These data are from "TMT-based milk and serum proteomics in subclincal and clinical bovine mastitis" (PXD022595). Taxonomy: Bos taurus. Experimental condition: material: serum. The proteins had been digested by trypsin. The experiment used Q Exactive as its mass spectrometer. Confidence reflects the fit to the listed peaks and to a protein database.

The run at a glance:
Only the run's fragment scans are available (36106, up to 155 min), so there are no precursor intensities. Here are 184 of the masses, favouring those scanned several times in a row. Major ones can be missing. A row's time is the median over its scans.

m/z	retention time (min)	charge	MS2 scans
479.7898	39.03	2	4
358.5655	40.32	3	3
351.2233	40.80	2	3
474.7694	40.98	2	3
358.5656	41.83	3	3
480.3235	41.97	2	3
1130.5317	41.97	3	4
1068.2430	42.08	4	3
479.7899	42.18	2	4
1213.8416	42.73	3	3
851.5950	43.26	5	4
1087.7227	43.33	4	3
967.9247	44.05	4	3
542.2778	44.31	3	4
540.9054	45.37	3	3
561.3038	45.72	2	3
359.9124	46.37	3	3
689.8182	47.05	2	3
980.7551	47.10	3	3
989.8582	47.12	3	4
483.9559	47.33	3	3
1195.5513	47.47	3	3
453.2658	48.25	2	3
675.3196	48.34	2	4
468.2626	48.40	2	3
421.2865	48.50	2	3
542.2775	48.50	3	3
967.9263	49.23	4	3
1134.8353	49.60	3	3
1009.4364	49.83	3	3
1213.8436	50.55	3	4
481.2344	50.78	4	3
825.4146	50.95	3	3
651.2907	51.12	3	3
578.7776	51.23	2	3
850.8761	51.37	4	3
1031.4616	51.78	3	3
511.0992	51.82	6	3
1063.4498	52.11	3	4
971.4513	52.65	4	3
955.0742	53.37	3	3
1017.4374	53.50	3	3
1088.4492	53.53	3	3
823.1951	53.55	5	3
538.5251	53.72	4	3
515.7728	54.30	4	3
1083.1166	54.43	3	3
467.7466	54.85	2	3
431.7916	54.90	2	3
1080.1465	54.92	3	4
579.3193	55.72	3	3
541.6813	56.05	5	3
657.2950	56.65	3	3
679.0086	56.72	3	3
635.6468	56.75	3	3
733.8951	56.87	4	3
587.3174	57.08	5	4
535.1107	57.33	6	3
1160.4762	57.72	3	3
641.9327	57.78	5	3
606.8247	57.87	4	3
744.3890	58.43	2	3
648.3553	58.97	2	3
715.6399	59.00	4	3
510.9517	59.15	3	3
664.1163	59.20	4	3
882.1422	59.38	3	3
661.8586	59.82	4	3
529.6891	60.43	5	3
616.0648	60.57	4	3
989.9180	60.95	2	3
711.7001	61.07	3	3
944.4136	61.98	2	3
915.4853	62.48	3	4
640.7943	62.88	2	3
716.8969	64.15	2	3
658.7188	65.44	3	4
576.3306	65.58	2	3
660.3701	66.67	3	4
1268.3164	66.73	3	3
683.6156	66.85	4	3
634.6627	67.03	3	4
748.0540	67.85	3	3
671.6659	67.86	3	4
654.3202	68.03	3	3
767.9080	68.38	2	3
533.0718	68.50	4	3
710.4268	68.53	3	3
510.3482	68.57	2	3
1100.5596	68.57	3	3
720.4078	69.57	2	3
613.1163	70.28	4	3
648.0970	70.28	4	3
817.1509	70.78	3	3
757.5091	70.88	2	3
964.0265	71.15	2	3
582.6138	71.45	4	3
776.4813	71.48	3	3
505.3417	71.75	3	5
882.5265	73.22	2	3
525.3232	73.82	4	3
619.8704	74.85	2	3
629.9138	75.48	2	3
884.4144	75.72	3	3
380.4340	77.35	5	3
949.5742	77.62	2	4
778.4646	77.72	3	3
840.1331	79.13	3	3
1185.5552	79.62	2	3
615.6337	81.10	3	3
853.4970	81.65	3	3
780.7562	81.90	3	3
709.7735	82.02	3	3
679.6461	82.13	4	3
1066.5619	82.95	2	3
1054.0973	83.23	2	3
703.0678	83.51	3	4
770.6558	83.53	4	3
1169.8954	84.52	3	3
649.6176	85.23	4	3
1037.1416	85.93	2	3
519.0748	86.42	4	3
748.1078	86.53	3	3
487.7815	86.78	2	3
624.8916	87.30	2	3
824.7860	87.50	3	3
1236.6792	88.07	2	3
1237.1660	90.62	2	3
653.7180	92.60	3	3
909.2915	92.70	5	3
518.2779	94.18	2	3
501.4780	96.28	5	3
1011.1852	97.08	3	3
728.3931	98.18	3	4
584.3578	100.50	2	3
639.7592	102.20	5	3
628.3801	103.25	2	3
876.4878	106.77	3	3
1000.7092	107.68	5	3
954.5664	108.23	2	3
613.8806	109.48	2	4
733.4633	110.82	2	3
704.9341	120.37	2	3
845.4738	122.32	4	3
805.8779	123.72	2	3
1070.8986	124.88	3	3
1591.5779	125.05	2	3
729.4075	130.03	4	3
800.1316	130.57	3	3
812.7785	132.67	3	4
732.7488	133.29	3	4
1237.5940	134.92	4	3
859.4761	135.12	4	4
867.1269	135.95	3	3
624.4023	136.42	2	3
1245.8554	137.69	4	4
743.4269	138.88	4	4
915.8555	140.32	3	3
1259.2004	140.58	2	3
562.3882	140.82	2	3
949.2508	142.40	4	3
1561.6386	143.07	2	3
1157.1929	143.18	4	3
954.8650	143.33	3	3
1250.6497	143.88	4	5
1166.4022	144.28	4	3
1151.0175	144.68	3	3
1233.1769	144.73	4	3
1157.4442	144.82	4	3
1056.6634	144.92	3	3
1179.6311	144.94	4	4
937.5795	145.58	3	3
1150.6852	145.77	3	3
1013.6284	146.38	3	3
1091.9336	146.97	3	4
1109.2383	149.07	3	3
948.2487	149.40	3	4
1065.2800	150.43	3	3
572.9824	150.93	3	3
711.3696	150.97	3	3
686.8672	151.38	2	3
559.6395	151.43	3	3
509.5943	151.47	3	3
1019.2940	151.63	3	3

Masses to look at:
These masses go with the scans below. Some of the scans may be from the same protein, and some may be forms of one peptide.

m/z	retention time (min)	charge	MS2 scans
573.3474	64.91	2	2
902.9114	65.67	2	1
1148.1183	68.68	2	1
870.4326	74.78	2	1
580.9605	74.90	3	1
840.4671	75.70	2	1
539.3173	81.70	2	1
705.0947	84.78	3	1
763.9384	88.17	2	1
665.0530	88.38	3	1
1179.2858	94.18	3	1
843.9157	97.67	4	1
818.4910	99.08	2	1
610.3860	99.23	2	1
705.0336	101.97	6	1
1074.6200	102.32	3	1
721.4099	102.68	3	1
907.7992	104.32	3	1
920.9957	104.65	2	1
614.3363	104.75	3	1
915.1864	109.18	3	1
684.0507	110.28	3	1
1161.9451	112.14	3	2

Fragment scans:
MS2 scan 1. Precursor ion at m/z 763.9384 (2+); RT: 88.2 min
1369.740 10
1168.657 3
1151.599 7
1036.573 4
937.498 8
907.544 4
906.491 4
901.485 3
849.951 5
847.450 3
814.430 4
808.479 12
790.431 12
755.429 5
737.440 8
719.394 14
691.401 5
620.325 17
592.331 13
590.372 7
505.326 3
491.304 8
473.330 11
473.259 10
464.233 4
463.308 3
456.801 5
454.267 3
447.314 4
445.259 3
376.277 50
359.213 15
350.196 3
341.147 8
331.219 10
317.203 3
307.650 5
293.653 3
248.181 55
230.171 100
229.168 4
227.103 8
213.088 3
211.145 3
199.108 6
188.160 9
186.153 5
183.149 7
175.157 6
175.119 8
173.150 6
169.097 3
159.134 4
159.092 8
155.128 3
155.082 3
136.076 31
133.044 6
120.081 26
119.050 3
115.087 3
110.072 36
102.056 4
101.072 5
Matched peaks: 102.056 [immonium E] | 120.081 [immonium F] | 230.171 [cleaved tag] | 331.219 [a1] | 359.213 [b1] | 376.277 [y1] | 445.259 [a2] | 473.259 [b2] | 491.304 [y2] | 590.372 [y3] | 592.331 [a3] | 620.325 [b3] | 691.401 [a4] | 719.394 [b4] | 737.440 [y4] | 755.429 [parent-17^2] | 790.431 [b5] | 808.479 [y5] | 907.544 [y6] | 937.498 [b6] | 1036.573 [b7] | 1151.599 [b8] | 1168.657 [y8]
Match: [TMT6plex]-ENFVAFVDK[TMT6plex]
Certainty: 99%
Protein: Albumin (ALB, P02769)

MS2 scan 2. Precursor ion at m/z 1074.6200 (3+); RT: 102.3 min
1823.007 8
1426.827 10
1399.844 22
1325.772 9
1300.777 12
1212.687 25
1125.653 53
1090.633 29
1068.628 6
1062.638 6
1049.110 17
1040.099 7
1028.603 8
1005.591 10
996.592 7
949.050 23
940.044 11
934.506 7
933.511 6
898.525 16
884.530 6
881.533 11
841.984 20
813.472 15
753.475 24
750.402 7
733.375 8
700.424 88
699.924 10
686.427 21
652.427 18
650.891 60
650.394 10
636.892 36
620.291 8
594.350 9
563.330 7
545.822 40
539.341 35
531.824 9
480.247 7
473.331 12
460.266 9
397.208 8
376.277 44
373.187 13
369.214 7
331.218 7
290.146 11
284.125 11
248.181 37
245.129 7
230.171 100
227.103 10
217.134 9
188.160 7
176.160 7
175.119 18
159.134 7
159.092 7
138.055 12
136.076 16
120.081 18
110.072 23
Matched peaks: 120.081 [immonium F] | 136.076 [immonium Y] | 217.134 [internal-PF-28] | 227.103 [internal-PE] | 230.171 [cleaved tag] | 245.129 [internal-PF] | 284.125 [internal-PEG] | 331.218 [b1] | 373.187 [internal-PFQ] | 376.277 [y1] | 397.208 [internal-PEGL] | 460.266 [b2] | 539.341 [y2] | 545.822 [b5^2] | 563.330 [y7^2] | 594.350 [b6^2] | 620.291 [b3] | 650.891 [b7^2] | 652.427 [y3] | 700.424 [b8^2] | 733.375 [b4] | 753.475 [y4] | 813.472 [b10^2] | 841.984 [b11^2] | 881.533 [y5] | 898.525 [b12^2] | 940.044 [b13-18^2] | 949.050 [b13^2] | 996.592 [b14-18^2] | 1005.591 [b14^2] | 1028.603 [y6] | 1040.099 [b15-18^2] | 1049.110 [b15^2] | 1062.638 [a5] | 1068.628 [parent-18^3] | 1090.633 [b5] | 1125.653 [y7] | 1212.687 [y8] | 1300.777 [b7] | 1325.772 [y9] | 1399.844 [b8] | 1426.827 [y10] | 1823.007 [y14]
Match: [TMT6plex]-TEC[Carbamidomethyl]LK[TMT6plex]PIVPEGLTLSPFQTLYK[TMT6plex]
Certainty: 99%
Protein: Complement component C6 (C6, Q29RU4)

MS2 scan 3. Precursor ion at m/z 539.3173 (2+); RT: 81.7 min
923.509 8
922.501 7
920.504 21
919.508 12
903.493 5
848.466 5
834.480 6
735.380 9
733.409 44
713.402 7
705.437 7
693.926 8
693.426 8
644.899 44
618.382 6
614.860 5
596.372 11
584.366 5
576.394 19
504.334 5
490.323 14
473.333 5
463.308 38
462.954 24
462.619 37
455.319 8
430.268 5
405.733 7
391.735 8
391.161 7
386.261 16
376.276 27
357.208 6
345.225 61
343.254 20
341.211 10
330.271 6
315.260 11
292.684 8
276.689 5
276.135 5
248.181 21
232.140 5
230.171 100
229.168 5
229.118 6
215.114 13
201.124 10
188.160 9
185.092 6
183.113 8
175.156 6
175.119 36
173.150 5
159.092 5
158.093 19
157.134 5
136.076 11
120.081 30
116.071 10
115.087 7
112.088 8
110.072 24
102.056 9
Matched peaks: 112.088 [immonium R-17] | 120.081 [immonium F] | 158.093 [y1-17] | 175.119 [y1] | 215.114 [y2-17] | 230.171 [cleaved tag] | 232.140 [y2] | 315.260 [a1] | 343.254 [b1] | 345.225 [y3] | 391.161 [internal-FQD] | 490.323 [b2] | 618.382 [b3] | 733.409 [b4] | 735.380 [y6]
Match: [TMT6plex]-LFQDLGR
Certainty: 99%
Protein: Insulin-like growth factor-binding protein complex acid labile subunit (IGFALS, A0AAA9TBM6)

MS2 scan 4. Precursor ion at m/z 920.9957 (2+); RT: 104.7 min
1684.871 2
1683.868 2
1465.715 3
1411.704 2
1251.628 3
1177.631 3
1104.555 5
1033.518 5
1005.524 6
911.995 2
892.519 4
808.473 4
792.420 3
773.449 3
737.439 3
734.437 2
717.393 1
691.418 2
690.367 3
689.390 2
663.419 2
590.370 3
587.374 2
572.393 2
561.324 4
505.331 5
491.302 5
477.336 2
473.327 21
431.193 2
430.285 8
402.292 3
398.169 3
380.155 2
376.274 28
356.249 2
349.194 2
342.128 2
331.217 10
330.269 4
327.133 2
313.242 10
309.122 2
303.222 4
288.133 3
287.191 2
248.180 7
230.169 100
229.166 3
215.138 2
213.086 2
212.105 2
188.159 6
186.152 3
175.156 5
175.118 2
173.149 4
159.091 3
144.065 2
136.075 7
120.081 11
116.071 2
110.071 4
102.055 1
Compared with scan 1, this peptide measures about 314.11 Da heavier. Shared peaks include scan 1's y1, y2, y3, y4 and y5. Moved by the same mass: scan 1's b4 to 1033.518 (b7 here), b5 to 1104.555 (b8 here), b6 to 1251.628 (b9 here), b8 to 1465.715 (b11 here).
Matched peaks: 102.055 [immonium E] | 120.081 [immonium F] | 230.169 [cleaved tag] | 303.222 [a1] | 331.217 [b1] | 376.274 [y1] | 402.292 [a2] | 430.285 [b2] | 491.302 [y2] | 561.324 [b3] | 590.370 [y3] | 690.367 [b4] | 737.439 [y4] | 808.473 [y5] | 911.995 [parent-18^2] | 1005.524 [a7] | 1033.518 [b7] | 1104.555 [b8] | 1251.628 [b9] | 1411.704 [y10] | 1465.715 [b11]
Match: [TMT6plex]-TVMEN[Ammonia-loss]FVAFVDK[TMT6plex]
Certainty: 70%
Protein: Albumin (ALB, P02769), if the peptide is right

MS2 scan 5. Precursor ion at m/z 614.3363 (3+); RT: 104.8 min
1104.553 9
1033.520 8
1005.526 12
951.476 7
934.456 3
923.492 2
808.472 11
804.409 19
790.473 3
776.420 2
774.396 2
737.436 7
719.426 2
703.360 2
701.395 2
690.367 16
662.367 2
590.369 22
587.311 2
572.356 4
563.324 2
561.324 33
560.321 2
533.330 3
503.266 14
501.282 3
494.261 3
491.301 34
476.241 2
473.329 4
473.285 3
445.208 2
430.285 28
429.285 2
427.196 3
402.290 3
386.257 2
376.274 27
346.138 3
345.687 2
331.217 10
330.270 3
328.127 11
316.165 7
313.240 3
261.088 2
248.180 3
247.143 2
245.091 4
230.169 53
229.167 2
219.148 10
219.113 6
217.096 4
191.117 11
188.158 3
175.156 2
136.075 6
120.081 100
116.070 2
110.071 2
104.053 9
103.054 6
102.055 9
Matched peaks: none
Match: no peptide assigned

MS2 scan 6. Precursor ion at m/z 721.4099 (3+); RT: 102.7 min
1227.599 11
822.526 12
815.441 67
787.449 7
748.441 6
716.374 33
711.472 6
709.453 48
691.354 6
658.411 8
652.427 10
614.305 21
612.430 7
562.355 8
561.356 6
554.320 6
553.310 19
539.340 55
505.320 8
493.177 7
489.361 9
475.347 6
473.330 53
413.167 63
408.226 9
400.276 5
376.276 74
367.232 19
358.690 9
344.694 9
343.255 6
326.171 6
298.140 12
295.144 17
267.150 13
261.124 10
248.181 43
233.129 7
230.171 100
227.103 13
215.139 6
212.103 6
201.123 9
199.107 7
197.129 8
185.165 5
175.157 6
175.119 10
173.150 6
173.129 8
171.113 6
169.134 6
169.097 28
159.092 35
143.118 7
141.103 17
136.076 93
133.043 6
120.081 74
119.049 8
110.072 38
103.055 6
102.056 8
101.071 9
Matched peaks: 102.056 [immonium E] | 110.072 [immonium H] | 136.076 [immonium Y] | 141.103 [internal-PA-28] | 143.118 [internal-LG-28] | 159.092 [immonium W] | 169.097 [internal-PA] | 169.134 [internal-VP-28] | 171.113 [internal-LG] | 197.129 [internal-VP] | 230.171 [cleaved tag] | 298.140 [internal-PAE] | 358.690 [b3^2] | 367.232 [b1] | 376.276 [y1] | 408.226 [b4^2] | 413.167 [internal-PAED] | 539.340 [y2] | 553.310 [b2] | 614.305 [b8^2] | 652.427 [y3] | 709.453 [y4] | 716.374 [b3] | 787.449 [a4] | 815.441 [b4] | 822.526 [y5] | 1227.599 [b8]
Match: [TMT6plex]-HWYVPAEDLLGIYK[TMT6plex]
Certainty: 99%
Protein: a variant or close relative of Phosphatidylinositol-glycan-specific phospholipase D (GPLD1, P80109)

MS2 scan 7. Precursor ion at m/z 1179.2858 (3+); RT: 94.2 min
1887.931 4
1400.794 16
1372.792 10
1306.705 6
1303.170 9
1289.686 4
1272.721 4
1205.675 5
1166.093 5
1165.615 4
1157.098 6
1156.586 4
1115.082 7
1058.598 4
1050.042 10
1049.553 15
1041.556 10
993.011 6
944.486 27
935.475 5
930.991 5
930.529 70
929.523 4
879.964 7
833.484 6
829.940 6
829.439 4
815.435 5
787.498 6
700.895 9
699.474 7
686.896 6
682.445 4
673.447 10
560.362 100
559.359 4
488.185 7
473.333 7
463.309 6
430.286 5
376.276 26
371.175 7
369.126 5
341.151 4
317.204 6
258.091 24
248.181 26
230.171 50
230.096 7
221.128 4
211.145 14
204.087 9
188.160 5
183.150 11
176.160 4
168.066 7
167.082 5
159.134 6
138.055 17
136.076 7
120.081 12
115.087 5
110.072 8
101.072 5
Matched peaks: 101.072 [immonium Q] | 120.081 [immonium F] | 183.150 [internal-PL-28] | 211.145 [internal-PL] | 230.096 [internal-PC[Carbamidomethyl]-28] | 230.171 [cleaved tag] | 258.091 [internal-PC[Carbamidomethyl]] | 317.204 [b1] | 371.175 [internal-PC[Carbamidomethyl]I] | 376.276 [y1] | 430.286 [b2] | 463.309 [y2] | 488.185 [internal-PC[Carbamidomethyl]TE] | 560.362 [y3] | 673.447 [y4] | 682.445 [b4-17] | 699.474 [b4] | 700.895 [b11^2] | 815.435 [y12-18^2] | 829.439 [b13^2] | 829.940 [b13^2 isotope] | 833.484 [y5] | 879.964 [b14^2] | 930.529 [y6] | 935.475 [b15-18^2] | 944.486 [b15^2] | 993.011 [b16^2] | 1041.556 [y7-17] | 1049.553 [b17^2] | 1058.598 [y7] | 1115.082 [b18^2] | 1156.586 [b19-18^2] | 1272.721 [b10] | 1289.686 [y9-17] | 1303.170 [b21^2] | 1306.705 [y9] | 1372.792 [a11] | 1400.794 [b11]
Match: [TMT6plex]-SILRPSQFGGQPC[Carbamidomethyl]TEPLMTFQPC[Carbamidomethyl]IPSK[TMT6plex] via the M+1 peak
Certainty: 99%
Protein: Complement component C6 (C6, Q29RU4)

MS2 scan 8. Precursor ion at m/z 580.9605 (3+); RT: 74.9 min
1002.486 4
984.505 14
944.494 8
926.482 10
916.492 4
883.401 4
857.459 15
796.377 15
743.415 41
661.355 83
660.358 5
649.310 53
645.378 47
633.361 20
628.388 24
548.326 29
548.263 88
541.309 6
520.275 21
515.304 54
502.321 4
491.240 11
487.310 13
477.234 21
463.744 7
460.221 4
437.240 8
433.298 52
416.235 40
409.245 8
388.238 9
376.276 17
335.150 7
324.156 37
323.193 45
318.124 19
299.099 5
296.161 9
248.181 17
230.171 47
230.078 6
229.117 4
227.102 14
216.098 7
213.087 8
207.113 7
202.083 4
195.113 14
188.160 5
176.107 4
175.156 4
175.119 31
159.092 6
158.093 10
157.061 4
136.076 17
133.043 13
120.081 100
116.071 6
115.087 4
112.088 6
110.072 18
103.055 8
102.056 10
Matched peaks: 102.056 [immonium E] | 112.088 [immonium R-17] | 120.081 [immonium F] | 133.043 [immonium C(cam)] | 158.093 [y1-17] | 175.119 [y1] | 202.083 [internal-NS] | 216.098 [internal-TGG] | 229.117 [internal-EV] | 230.078 [internal-DN] | 230.171 [cleaved tag] | 318.124 [y2-17] | 335.150 [y2] | 388.238 [a2] | 416.235 [b2] | 487.310 [a3] | 491.240 [y4] | 515.304 [b3] | 548.263 [y5] | 628.388 [b4] | 649.310 [y6] | 743.415 [b5] | 796.377 [y7] | 857.459 [b6] | 916.492 [a7] | 926.482 [b7-18] | 944.494 [b7]
Match: [TMT6plex]-GEVLDNSFTGGVC[Carbamidomethyl]R via the M+1 peak
Certainty: 99%
Protein: Complement component C6 (C6, Q29RU4)

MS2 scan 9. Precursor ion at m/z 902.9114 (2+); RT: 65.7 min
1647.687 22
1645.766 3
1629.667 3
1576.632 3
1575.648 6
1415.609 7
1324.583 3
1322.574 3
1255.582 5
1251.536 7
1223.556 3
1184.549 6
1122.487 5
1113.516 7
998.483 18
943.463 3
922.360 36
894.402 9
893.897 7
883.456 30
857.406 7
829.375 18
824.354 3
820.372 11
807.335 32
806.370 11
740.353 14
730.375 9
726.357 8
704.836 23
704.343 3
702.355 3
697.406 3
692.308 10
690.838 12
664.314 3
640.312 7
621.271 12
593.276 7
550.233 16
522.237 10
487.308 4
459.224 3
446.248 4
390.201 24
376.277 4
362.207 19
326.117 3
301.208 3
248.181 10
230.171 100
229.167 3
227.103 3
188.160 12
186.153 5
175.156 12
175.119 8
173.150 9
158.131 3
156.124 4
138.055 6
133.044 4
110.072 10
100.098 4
Matched peaks: 133.044 [immonium C(cam)] | 230.171 [cleaved tag] | 326.117 [y2] | 362.207 [a1] | 390.201 [b1] | 487.308 [internal-K[TMT6plex]E] | 522.237 [a2] | 550.233 [b2] | 593.276 [a3] | 621.271 [b3] | 640.312 [b7^2] | 664.314 [a4] | 692.308 [b4] | 704.836 [b8^2] | 740.353 [b9^2] | 807.335 [b5] | 820.372 [b10^2] | 883.456 [y5] | 893.897 [parent-18^2] | 894.402 [parent-17^2] | 922.360 [b6] | 998.483 [y6] | 1113.516 [y7] | 1184.549 [y8] | 1255.582 [y9] | 1415.609 [y10]
Match: [TMT6plex]-C[Carbamidomethyl]C[Carbamidomethyl]AADDK[TMT6plex]EAC[Carbamidomethyl]F
Certainty: 99%
Protein: Albumin (ALB, P02769)

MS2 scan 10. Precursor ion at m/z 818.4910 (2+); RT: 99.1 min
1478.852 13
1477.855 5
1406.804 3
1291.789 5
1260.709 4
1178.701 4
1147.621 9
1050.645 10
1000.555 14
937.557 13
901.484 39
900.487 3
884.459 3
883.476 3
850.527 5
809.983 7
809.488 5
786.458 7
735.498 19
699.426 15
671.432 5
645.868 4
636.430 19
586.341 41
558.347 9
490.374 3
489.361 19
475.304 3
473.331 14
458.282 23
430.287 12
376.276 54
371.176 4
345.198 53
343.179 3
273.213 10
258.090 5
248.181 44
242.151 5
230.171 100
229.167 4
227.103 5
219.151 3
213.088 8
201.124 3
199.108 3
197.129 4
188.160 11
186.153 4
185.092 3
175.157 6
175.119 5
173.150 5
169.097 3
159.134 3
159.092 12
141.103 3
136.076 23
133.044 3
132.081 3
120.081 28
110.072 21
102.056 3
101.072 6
Matched peaks: 101.072 [immonium Q] | 120.081 [immonium F] | 201.124 [internal-LS] | 230.171 [cleaved tag] | 242.151 [internal-LQ] | 345.198 [b1] | 376.276 [y1] | 430.287 [a2] | 458.282 [b2] | 489.361 [y2] | 558.347 [a3] | 586.341 [b3] | 636.430 [y3] | 671.432 [a4] | 699.426 [b4] | 735.498 [y4] | 786.458 [b5] | 809.488 [parent-18^2] | 809.983 [parent-17^2] | 850.527 [y5] | 883.476 [b6-18] | 884.459 [b6-17] | 901.484 [b6] | 937.557 [y6] | 1000.555 [b7] | 1050.645 [y7] | 1147.621 [b8] | 1178.701 [y8] | 1260.709 [b9] | 1291.789 [y9]
Match: [TMT6plex]-DLQLSDVFLK[TMT6plex]
Certainty: 99%
Protein: Complement component C6 (C6, Q29RU4)

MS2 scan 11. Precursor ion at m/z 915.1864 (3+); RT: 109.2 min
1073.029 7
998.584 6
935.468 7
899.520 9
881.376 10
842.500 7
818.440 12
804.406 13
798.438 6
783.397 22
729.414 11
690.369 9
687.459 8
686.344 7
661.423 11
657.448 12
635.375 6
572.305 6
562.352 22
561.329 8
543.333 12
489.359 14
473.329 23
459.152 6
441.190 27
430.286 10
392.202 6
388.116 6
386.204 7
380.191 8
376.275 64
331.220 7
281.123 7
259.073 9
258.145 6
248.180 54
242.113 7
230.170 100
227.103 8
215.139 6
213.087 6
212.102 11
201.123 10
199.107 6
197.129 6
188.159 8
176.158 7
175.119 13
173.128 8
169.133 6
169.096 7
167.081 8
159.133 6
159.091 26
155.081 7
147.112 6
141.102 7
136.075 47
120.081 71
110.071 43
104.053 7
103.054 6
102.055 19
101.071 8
Matched peaks: 102.055 [immonium E] | 136.075 [immonium Y] | 159.091 [immonium W] | 230.170 [cleaved tag] | 376.275 [y1] | 489.359 [y2] | 543.333 [b3] | 657.448 [y4] | 729.414 [b4]
Match: [TMT6plex]-ALEWVGGISSRGTTYYNPALK[TMT6plex] via the M+2 peak
Certainty: 35%
Protein: Ig heavy chain variable region (A0A6B9SBD0), if the peptide is right

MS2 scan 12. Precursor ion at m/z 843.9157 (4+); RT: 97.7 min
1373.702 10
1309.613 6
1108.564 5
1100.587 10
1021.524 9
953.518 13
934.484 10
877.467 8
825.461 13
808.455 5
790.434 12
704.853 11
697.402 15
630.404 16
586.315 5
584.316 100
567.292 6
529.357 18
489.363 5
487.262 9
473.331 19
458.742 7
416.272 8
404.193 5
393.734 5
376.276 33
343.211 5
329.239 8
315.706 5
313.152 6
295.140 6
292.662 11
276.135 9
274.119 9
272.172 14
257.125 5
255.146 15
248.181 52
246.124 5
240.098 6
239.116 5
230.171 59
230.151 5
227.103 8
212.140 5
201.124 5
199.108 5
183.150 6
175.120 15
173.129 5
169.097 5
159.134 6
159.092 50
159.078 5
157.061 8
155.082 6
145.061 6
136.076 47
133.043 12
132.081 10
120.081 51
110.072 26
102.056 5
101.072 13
Matched peaks: 101.072 [immonium Q] | 120.081 [immonium F] | 133.043 [immonium C(cam)] | 136.076 [immonium Y] | 145.061 [internal-SG] | 155.082 [internal-PG] | 159.078 [internal-GT] | 159.092 [immonium W] | 169.097 [internal-AP] | 173.129 [internal-SI-28] | 175.120 [y1] | 201.124 [internal-SI] | 230.171 [cleaved tag] | 246.124 [internal-SW-28] | 255.146 [y2-17] | 257.125 [internal-QQ] | 272.172 [y2] | 274.119 [internal-SW] | 276.135 [internal-FQ] | 292.662 [y6^2] | 313.152 [internal-PGSA] | 329.239 [b1] | 343.211 [y3] | 404.193 [internal-FQQ] | 416.272 [b2] | 487.262 [y5] | 529.357 [b3] | 567.292 [y6-17] | 584.316 [y6] | 630.404 [b4] | 697.402 [y7] | 790.434 [b5] | 825.461 [y8] | 877.467 [b6] | 934.484 [b7] | 953.518 [y9] | 1021.524 [b8] | 1100.587 [y10] | 1373.702 [y12]
Match: [TMT6plex]-VSITC[Carbamidomethyl]SGSSSNVGTGNYVSWFQQIPGSAPR
Certainty: 99%
Protein: Ig lamda chain variable region (A0A6B9SBQ0)

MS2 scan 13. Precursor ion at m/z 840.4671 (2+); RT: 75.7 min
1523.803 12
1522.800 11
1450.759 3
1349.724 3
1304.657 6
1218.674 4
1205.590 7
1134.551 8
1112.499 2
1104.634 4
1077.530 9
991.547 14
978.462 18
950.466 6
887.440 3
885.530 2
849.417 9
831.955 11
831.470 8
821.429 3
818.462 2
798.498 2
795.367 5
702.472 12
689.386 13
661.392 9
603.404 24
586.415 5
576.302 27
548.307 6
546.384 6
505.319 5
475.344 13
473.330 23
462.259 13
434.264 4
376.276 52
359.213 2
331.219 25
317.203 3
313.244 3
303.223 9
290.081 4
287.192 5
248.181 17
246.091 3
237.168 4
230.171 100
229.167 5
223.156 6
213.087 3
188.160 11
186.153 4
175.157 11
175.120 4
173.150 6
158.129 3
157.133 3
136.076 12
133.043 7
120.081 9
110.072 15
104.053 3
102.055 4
Matched peaks: 102.055 [immonium E] | 104.053 [immonium M] | 133.043 [immonium C(cam)] | 230.171 [cleaved tag] | 246.091 [internal-MN] | 290.081 [internal-C[Carbamidomethyl]E] | 303.223 [a1] | 331.219 [b1] | 376.276 [y1] | 434.264 [a2] | 462.259 [b2] | 475.344 [y2] | 546.384 [y3] | 548.307 [a3] | 576.302 [b3] | 603.404 [y4] | 661.392 [a4] | 689.386 [b4] | 702.472 [y5] | 831.955 [parent-17^2] | 849.417 [b5] | 950.466 [a6] | 978.462 [b6] | 991.547 [y7] | 1077.530 [b7] | 1104.634 [y8] | 1134.551 [b8] | 1205.590 [b9] | 1218.674 [y9] | 1304.657 [b10] | 1349.724 [y10]
Match: [TMT6plex]-TMNIC[Carbamidomethyl]EVGAVK[TMT6plex]
Certainty: 99%
Protein: Complement component C6 (C6, Q29RU4)

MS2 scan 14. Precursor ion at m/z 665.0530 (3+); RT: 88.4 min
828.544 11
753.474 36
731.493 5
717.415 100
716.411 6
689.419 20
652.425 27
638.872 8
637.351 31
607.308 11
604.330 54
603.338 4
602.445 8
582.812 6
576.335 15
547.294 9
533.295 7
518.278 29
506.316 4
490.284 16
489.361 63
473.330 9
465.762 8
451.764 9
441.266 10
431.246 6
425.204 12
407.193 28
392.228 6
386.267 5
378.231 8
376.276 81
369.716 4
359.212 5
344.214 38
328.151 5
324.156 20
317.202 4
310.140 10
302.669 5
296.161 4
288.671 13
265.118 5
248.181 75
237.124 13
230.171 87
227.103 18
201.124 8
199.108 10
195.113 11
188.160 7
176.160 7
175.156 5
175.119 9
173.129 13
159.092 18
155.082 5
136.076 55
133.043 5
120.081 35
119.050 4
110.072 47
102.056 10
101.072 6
Matched peaks: 102.056 [immonium E] | 136.076 [immonium Y] | 173.129 [internal-TV-28] | 195.113 [internal-PP] | 199.108 [internal-PE-28] | 201.124 [internal-TV] | 227.103 [internal-PE] | 230.171 [cleaved tag] | 237.124 [internal-TY-28] | 265.118 [internal-TY] | 310.140 [internal-PET-18] | 324.156 [internal-PPE] | 328.151 [internal-PET] | 344.214 [b1] | 376.276 [y1] | 425.204 [internal-PPET] | 441.266 [b2] | 489.361 [y2] | 576.335 [a3] | 604.330 [b3] | 638.872 [y9^2] | 652.425 [y3] | 689.419 [a4] | 717.415 [b4] | 753.474 [y4]
Match: [TMT6plex]-NPYLPPETVTYLK[TMT6plex]
Certainty: 99%
Protein: Apolipoprotein D (APOD, Q32KY0)

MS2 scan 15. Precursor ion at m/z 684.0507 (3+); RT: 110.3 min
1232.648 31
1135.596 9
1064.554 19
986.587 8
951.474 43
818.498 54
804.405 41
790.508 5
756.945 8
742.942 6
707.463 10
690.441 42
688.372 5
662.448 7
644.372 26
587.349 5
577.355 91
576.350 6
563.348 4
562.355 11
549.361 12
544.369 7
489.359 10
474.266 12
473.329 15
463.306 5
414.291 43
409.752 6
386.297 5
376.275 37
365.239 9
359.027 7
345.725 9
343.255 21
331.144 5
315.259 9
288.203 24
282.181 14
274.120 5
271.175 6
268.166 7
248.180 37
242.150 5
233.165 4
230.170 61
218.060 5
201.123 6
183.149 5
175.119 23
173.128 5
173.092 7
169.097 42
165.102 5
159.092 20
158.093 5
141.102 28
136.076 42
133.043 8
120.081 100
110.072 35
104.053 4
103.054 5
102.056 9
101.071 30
Matched peaks: 101.071 [immonium Q] | 102.056 [immonium E] | 120.081 [immonium F] | 133.043 [immonium C(cam)] | 136.076 [immonium Y] | 141.102 [internal-PA-28] | 158.093 [y1-17] | 169.097 [internal-PA] | 175.119 [y1] | 218.060 [internal-C[Carbamidomethyl]G] | 230.170 [cleaved tag] | 242.150 [internal-LQ] | 271.175 [y2-17] | 282.181 [internal-PAL] | 288.203 [y2] | 315.259 [a1] | 331.144 [internal-C[Carbamidomethyl]GL] | 343.255 [b1] | 386.297 [a2] | 414.291 [b2] | 474.266 [y4] | 549.361 [a3] | 577.355 [b3] | 587.349 [y5] | 644.372 [y6] | 662.448 [a4] | 690.441 [b4] | 804.405 [y7] | 818.498 [b5] | 951.474 [y8] | 986.587 [b7] | 1064.554 [y9] | 1135.596 [y10] | 1232.648 [y11]
Match: [TMT6plex]-LAYLQPALFC[Carbamidomethyl]GLGELR
Certainty: 99%
Protein: Insulin-like growth factor-binding protein complex acid labile subunit (IGFALS, A0AAA9TBM6)

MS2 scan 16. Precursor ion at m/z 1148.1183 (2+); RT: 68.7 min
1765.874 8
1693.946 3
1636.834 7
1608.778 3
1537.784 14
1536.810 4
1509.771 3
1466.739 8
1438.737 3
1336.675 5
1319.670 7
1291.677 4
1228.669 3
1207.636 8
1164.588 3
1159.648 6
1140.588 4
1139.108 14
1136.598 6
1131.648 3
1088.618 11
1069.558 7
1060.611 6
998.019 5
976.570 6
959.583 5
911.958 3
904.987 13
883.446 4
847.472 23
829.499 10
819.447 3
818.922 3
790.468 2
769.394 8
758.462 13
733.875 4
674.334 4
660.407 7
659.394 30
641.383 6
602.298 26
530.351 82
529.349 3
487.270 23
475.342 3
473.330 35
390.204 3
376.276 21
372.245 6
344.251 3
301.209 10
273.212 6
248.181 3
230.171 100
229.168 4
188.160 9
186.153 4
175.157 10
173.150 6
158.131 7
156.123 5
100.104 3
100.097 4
Matched peaks: 230.171 [cleaved tag] | 273.212 [a1] | 301.209 [b1] | 344.251 [a2] | 372.245 [b2] | 376.276 [y1] | 473.330 [y2] | 487.270 [b3] | 530.351 [y3] | 602.298 [b4] | 641.383 [y4-18] | 659.394 [y4] | 733.875 [b9^2] | 758.462 [y5] | 769.394 [b10^2] | 818.922 [b11^2] | 829.499 [y6] | 847.472 [y11^2] | 883.446 [b12^2] | 904.987 [y12^2] | 911.958 [b13^2] | 976.570 [y7] | 998.019 [y14^2] | 1131.648 [a7] | 1136.598 [y8] | 1139.108 [parent-18^2] | 1159.648 [b7] | 1207.636 [y9] | 1291.677 [a8] | 1319.670 [b8] | 1336.675 [y10] | 1438.737 [a9] | 1466.739 [b9] | 1509.771 [a10] | 1537.784 [b10] | 1636.834 [b11] | 1693.946 [y11] | 1765.874 [b12]
Match: [TMT6plex]-AADDK[TMT6plex]EAC[Carbamidomethyl]FAVEGPK[TMT6plex]
Certainty: 99%
Protein: Albumin (ALB, P02769)

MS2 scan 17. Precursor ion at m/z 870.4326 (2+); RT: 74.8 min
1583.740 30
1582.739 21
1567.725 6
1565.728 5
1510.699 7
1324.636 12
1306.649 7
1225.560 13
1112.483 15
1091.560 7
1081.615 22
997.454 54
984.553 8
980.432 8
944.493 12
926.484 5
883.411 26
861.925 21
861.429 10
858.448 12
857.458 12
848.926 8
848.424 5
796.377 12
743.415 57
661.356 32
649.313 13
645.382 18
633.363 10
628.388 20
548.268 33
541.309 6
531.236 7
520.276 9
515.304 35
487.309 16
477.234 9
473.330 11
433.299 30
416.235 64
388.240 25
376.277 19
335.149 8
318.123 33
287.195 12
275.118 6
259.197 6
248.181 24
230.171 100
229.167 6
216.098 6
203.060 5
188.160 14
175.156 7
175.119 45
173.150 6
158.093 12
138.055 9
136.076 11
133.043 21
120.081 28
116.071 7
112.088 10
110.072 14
Matched peaks: 112.088 [immonium R-17] | 120.081 [immonium F] | 133.043 [immonium C(cam)] | 158.093 [y1-17] | 175.119 [y1] | 216.098 [internal-TGG] | 230.171 [cleaved tag] | 259.197 [a1] | 287.195 [b1] | 318.123 [y2-17] | 335.149 [y2] | 388.240 [a2] | 416.235 [b2] | 487.309 [a3] | 515.304 [b3] | 531.236 [y5-17] | 548.268 [y5] | 628.388 [b4] | 649.313 [y6] | 743.415 [b5] | 796.377 [y7] | 857.458 [b6] | 861.429 [parent-18^2] | 861.925 [parent-17^2] | 883.411 [y8] | 926.484 [b7-18] | 944.493 [b7] | 980.432 [y9-17] | 997.454 [y9] | 1091.560 [b8] | 1112.483 [y10] | 1225.560 [y11] | 1306.649 [b11] | 1324.636 [y12]
Match: [TMT6plex]-GEVLDNSFTGGVC[Carbamidomethyl]R
Certainty: 99%
Protein: Complement component C6 (C6, Q29RU4)

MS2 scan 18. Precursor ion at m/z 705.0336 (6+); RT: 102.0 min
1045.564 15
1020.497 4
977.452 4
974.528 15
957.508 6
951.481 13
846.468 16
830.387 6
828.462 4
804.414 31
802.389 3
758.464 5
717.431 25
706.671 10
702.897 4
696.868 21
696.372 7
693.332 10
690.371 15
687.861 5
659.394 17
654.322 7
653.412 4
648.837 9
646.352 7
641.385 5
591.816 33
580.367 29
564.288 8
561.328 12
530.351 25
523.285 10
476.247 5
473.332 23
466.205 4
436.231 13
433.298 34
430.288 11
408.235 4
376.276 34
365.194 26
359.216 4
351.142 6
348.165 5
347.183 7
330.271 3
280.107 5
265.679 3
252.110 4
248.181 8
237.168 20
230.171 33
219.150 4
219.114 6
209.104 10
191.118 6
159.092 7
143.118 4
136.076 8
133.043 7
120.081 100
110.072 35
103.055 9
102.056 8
Compared with scan 16, the neutral mass is about 1929.94 Da heavier. The peaks in common include scan 16's y1, y2, y3, y4 and y5.
Matched peaks: 102.056 [immonium E] | 120.081 [immonium F] | 133.043 [immonium C(cam)] | 230.171 [cleaved tag] | 237.168 [y2^2] | 265.679 [y3^2] | 376.276 [y1] | 430.288 [b2] | 473.332 [y2] | 530.351 [y3] | 561.328 [b3] | 641.385 [y4-18] | 659.394 [y4] | 690.371 [b4] | 758.464 [y5] | 804.414 [b5] | 951.481 [b6]
Match: [TMT6plex]-TVMENFVAFVDK[TMT6plex]C[Carbamidomethyl]C[Carbamidomethyl]AADDK[TMT6plex]EAC[Carbamidomethyl]FAVEGPK[TMT6plex]
Certainty: 90%
Protein: Albumin (ALB, P02769)

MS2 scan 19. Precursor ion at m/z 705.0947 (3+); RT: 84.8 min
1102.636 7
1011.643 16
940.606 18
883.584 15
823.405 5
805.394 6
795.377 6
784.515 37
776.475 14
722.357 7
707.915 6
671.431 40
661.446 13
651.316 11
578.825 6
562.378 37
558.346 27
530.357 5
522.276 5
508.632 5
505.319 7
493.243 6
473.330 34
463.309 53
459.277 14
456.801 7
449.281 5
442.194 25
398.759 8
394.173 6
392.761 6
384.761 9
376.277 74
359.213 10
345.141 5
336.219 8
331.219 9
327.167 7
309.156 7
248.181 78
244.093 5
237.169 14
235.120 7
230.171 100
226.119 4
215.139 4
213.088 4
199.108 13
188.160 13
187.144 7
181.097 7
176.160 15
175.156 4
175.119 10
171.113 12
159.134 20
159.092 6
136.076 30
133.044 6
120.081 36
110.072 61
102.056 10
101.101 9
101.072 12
Matched peaks: 101.072 [immonium Q] | 226.119 [internal-GAP] | 230.171 [cleaved tag] | 309.156 [internal-PTQ-18] | 327.167 [internal-PTQ] | 331.219 [b1] | 345.141 [internal-TQD] | 376.277 [y1] | 442.194 [internal-PTQD] | 459.277 [b2] | 463.309 [y2] | 558.346 [b3] | 562.378 [y3] | 578.825 [y9-17^2] | 661.446 [y4] | 671.431 [b4] | 776.475 [y5] | 784.515 [b5] | 883.584 [b6] | 940.606 [b7] | 1011.643 [b8] | 1102.636 [y8]
Match: [TMT6plex]-TQVLLVGAPTQDVVSK[TMT6plex]
Certainty: 99%
Protein: Phosphatidylinositol-glycan-specific phospholipase D (GPLD1, P80109)

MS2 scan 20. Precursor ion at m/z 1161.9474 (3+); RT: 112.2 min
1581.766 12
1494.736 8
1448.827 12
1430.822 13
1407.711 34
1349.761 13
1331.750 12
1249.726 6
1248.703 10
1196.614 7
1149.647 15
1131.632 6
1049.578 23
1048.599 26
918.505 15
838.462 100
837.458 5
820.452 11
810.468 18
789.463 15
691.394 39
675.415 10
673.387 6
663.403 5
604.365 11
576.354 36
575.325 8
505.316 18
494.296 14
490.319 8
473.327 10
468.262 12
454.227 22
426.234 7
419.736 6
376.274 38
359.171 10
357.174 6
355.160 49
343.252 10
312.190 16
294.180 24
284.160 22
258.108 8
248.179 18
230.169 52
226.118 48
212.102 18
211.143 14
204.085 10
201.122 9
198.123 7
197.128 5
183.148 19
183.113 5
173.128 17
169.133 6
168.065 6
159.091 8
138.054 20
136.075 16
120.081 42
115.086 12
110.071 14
Matched peaks: 120.081 [immonium F] | 169.133 [internal-VP-28] | 173.128 [internal-TV-28] | 183.113 [internal-TV-18] | 183.148 [internal-PI-28] | 197.128 [internal-VP] | 198.123 [internal-PQ-28] | 201.122 [internal-TV] | 211.143 [internal-PI] | 212.102 [internal-PN] | 226.118 [internal-PQ] | 230.169 [cleaved tag] | 258.108 [internal-QE] | 294.180 [internal-PIT-18] | 312.190 [internal-PIT] | 343.252 [b1] | 355.160 [internal-PQE] | 357.174 [internal-QEV] | 359.171 [internal-PNF] | 376.274 [y1] | 426.234 [internal-TVPQ] | 454.227 [internal-VPQE] | 490.319 [b2] | 505.316 [y2] | 576.354 [y3] | 604.365 [b3] | 663.403 [a4] | 673.387 [b4-18] | 675.415 [y4] | 691.394 [b4] | 789.463 [y5] | 810.468 [a5] | 820.452 [b5-18] | 838.462 [b5] | 918.505 [y6] | 1048.599 [b7] | 1131.632 [b8-18] | 1149.647 [b8] | 1196.614 [y8] | 1248.703 [b9] | 1331.750 [b10-18] | 1349.761 [b10] | 1407.711 [y10] | 1430.822 [b11-18] | 1448.827 [b11] | 1494.736 [y11] | 1581.766 [y12]
Match: [TMT6plex]-LFNSFPITVTVPQEVSSPNFMENVAEK[TMT6plex] via the M+1 peak
Certainty: 90%
Protein: Clusterin (CLU, P17697)

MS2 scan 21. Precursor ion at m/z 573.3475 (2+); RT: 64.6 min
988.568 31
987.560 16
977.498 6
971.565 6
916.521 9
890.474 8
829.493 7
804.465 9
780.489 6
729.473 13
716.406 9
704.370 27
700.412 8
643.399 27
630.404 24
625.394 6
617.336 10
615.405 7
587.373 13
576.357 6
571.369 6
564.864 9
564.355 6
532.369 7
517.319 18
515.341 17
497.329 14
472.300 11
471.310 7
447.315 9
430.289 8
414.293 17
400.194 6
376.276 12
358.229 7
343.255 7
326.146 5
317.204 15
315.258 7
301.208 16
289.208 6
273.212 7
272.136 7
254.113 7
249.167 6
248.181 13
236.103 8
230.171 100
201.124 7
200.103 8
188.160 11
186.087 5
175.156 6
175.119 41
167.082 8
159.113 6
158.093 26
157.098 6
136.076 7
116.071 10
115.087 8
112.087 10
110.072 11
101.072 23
Matched peaks: 101.072 [immonium Q] | 112.087 [immonium R-17] | 158.093 [y1-17] | 175.119 [y1] | 230.171 [cleaved tag] | 272.136 [y3-17] | 289.208 [a1] | 317.204 [b1] | 400.194 [y4-17] | 430.289 [b2] | 517.319 [b3] | 630.404 [b4] | 716.406 [y7] | 729.473 [b5] | 829.493 [y8] | 971.565 [b8]
Match: [TMT6plex]-SISLVQGGR
Certainty: 99%
Protein: Complement component C6 (C6, Q29RU4)

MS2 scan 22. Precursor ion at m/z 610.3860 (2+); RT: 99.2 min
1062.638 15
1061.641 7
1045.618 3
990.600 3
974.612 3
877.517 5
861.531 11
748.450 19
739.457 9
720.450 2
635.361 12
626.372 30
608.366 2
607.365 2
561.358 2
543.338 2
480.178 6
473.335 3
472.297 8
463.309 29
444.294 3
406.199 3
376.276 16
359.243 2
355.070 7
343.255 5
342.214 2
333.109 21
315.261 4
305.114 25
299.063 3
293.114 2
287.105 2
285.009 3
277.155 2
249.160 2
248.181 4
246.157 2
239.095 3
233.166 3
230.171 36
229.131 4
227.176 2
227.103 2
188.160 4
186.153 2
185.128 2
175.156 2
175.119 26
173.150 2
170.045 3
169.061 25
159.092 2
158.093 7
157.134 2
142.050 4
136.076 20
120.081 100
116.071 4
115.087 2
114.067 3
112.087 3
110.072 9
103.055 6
Matched peaks: 112.087 [immonium R-17] | 136.076 [immonium Y] | 158.093 [y1-17] | 175.119 [y1] | 229.131 [y2-17] | 230.171 [cleaved tag] | 246.157 [y2] | 315.261 [a1] | 342.214 [y3-17] | 343.255 [b1] | 359.243 [y3] | 406.199 [internal-EYL] | 472.297 [b2] | 607.365 [a3] | 635.361 [b3] | 720.450 [a4] | 748.450 [b4] | 861.531 [b5] | 877.517 [y7] | 974.612 [b6]
Match: [TMT6plex]-LEYLLLAR
Certainty: 99%
Protein: Insulin-like growth factor-binding protein complex acid labile subunit (IGFALS, A0AAA9TBM6)

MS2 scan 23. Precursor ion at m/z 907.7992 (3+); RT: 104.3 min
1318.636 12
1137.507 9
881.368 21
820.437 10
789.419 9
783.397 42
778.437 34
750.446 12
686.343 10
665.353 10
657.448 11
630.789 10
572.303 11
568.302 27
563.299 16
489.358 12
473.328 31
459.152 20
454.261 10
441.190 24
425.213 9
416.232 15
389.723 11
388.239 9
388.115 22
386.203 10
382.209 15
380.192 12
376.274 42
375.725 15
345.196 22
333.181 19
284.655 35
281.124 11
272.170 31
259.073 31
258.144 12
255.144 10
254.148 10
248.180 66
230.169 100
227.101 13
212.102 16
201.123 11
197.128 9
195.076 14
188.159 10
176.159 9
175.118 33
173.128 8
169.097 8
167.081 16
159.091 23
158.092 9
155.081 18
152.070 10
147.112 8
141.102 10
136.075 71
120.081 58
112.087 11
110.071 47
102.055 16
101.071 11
Matched peaks: 101.071 [immonium Q] | 102.055 [immonium E] | 110.071 [immonium H] | 112.087 [immonium R-17] | 120.081 [immonium F] | 158.092 [y1-17] | 175.118 [y1] | 230.169 [cleaved tag] | 254.148 [internal-PGV] | 255.144 [y2-17] | 272.170 [y2] | 284.655 [b3^2] | 333.181 [b4^2] | 382.209 [internal-PGVQ] | 389.723 [b5^2] | 454.261 [b2] | 568.302 [b3] | 665.353 [b4] | 750.446 [a5] | 778.437 [b5] | 789.419 [y7] | 1318.636 [y12]
Match: [TMT6plex]-SHNPIPGVQLMGMGFHFLAGEPR
Certainty: 90%
Protein: Complement component C6 (C6, Q29RU4)

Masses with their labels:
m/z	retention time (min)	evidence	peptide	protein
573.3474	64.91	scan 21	[TMT6plex]-SISLVQGGR	C6
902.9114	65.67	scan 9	[TMT6plex]-C[Carbamidomethyl]C[Carbamidomethyl]AADDK[TMT6plex]EAC[Carbamidomethyl]F	ALB
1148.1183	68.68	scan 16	[TMT6plex]-AADDK[TMT6plex]EAC[Carbamidomethyl]FAVEGPK[TMT6plex]	ALB
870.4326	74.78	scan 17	[TMT6plex]-GEVLDNSFTGGVC[Carbamidomethyl]R	C6
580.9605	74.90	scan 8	[TMT6plex]-GEVLDNSFTGGVC[Carbamidomethyl]R via the M+1 peak	C6
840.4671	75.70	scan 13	[TMT6plex]-TMNIC[Carbamidomethyl]EVGAVK[TMT6plex]	C6
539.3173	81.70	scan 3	[TMT6plex]-LFQDLGR	IGFALS
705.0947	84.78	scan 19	[TMT6plex]-TQVLLVGAPTQDVVSK[TMT6plex]	GPLD1
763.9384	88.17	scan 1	[TMT6plex]-ENFVAFVDK[TMT6plex]	ALB
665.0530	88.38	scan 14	[TMT6plex]-NPYLPPETVTYLK[TMT6plex]	APOD
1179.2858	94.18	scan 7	[TMT6plex]-SILRPSQFGGQPC[Carbamidomethyl]TEPLMTFQPC[Carbamidomethyl]IPSK[TMT6plex] via the M+1 peak	C6
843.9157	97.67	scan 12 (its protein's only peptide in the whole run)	[TMT6plex]-VSITC[Carbamidomethyl]SGSSSNVGTGNYVSWFQQIPGSAPR	Ig lamda chain variable region (A0A6B9SBQ0) (rests on one peptide)
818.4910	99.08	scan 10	[TMT6plex]-DLQLSDVFLK[TMT6plex]	C6
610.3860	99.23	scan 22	[TMT6plex]-LEYLLLAR	IGFALS
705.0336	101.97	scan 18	[TMT6plex]-TVMENFVAFVDK[TMT6plex]C[Carbamidomethyl]C[Carbamidomethyl]AADDK[TMT6plex]EAC[Carbamidomethyl]FAVEGPK[TMT6plex]	ALB
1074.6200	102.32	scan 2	[TMT6plex]-TEC[Carbamidomethyl]LK[TMT6plex]PIVPEGLTLSPFQTLYK[TMT6plex]	C6
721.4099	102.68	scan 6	[TMT6plex]-HWYVPAEDLLGIYK[TMT6plex]	a variant or close relative of GPLD1
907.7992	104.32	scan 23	[TMT6plex]-SHNPIPGVQLMGMGFHFLAGEPR	C6
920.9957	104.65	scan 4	[TMT6plex]-TVMEN[Ammonia-loss]FVAFVDK[TMT6plex] (uncertain)	ALB, if the peptide is right
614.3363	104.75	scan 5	unassigned	-
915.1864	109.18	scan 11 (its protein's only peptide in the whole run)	[TMT6plex]-ALEWVGGISSRGTTYYNPALK[TMT6plex] via the M+2 peak (only a guess)	Ig heavy chain variable region (A0A6B9SBD0), if the peptide is right (rests on one peptide)
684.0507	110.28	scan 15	[TMT6plex]-LAYLQPALFC[Carbamidomethyl]GLGELR	IGFALS
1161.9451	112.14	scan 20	[TMT6plex]-LFNSFPITVTVPQEVSSPNFMENVAEK[TMT6plex] via the M+1 peak	CLU

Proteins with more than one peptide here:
- Scans 1, 9, 16 and 18: 4 peptides of Albumin (ALB, P02769). These scans cover residues 569-597 of its 607 residues. Scan 4 may belong here too.
- Scans 2, 7, 8, 10, 13, 17, 21 and 23: 7 peptides of Complement component C6 (C6, Q29RU4). These scans cover residues 105-131, 183-219, 331-340, 440-448, 702-723 and 908-918 of its 932 residues.
- Scans 3, 15 and 22: 3 peptides of Insulin-like growth factor-binding protein complex acid labile subunit (IGFALS, A0AAA9TBM6). These scans cover residues 295-310 and 542-556 of its 695 residues.
- Scans 6 and 19: 2 peptides of Phosphatidylinositol-glycan-specific phospholipase D (GPLD1, P80109) or of its close relatives.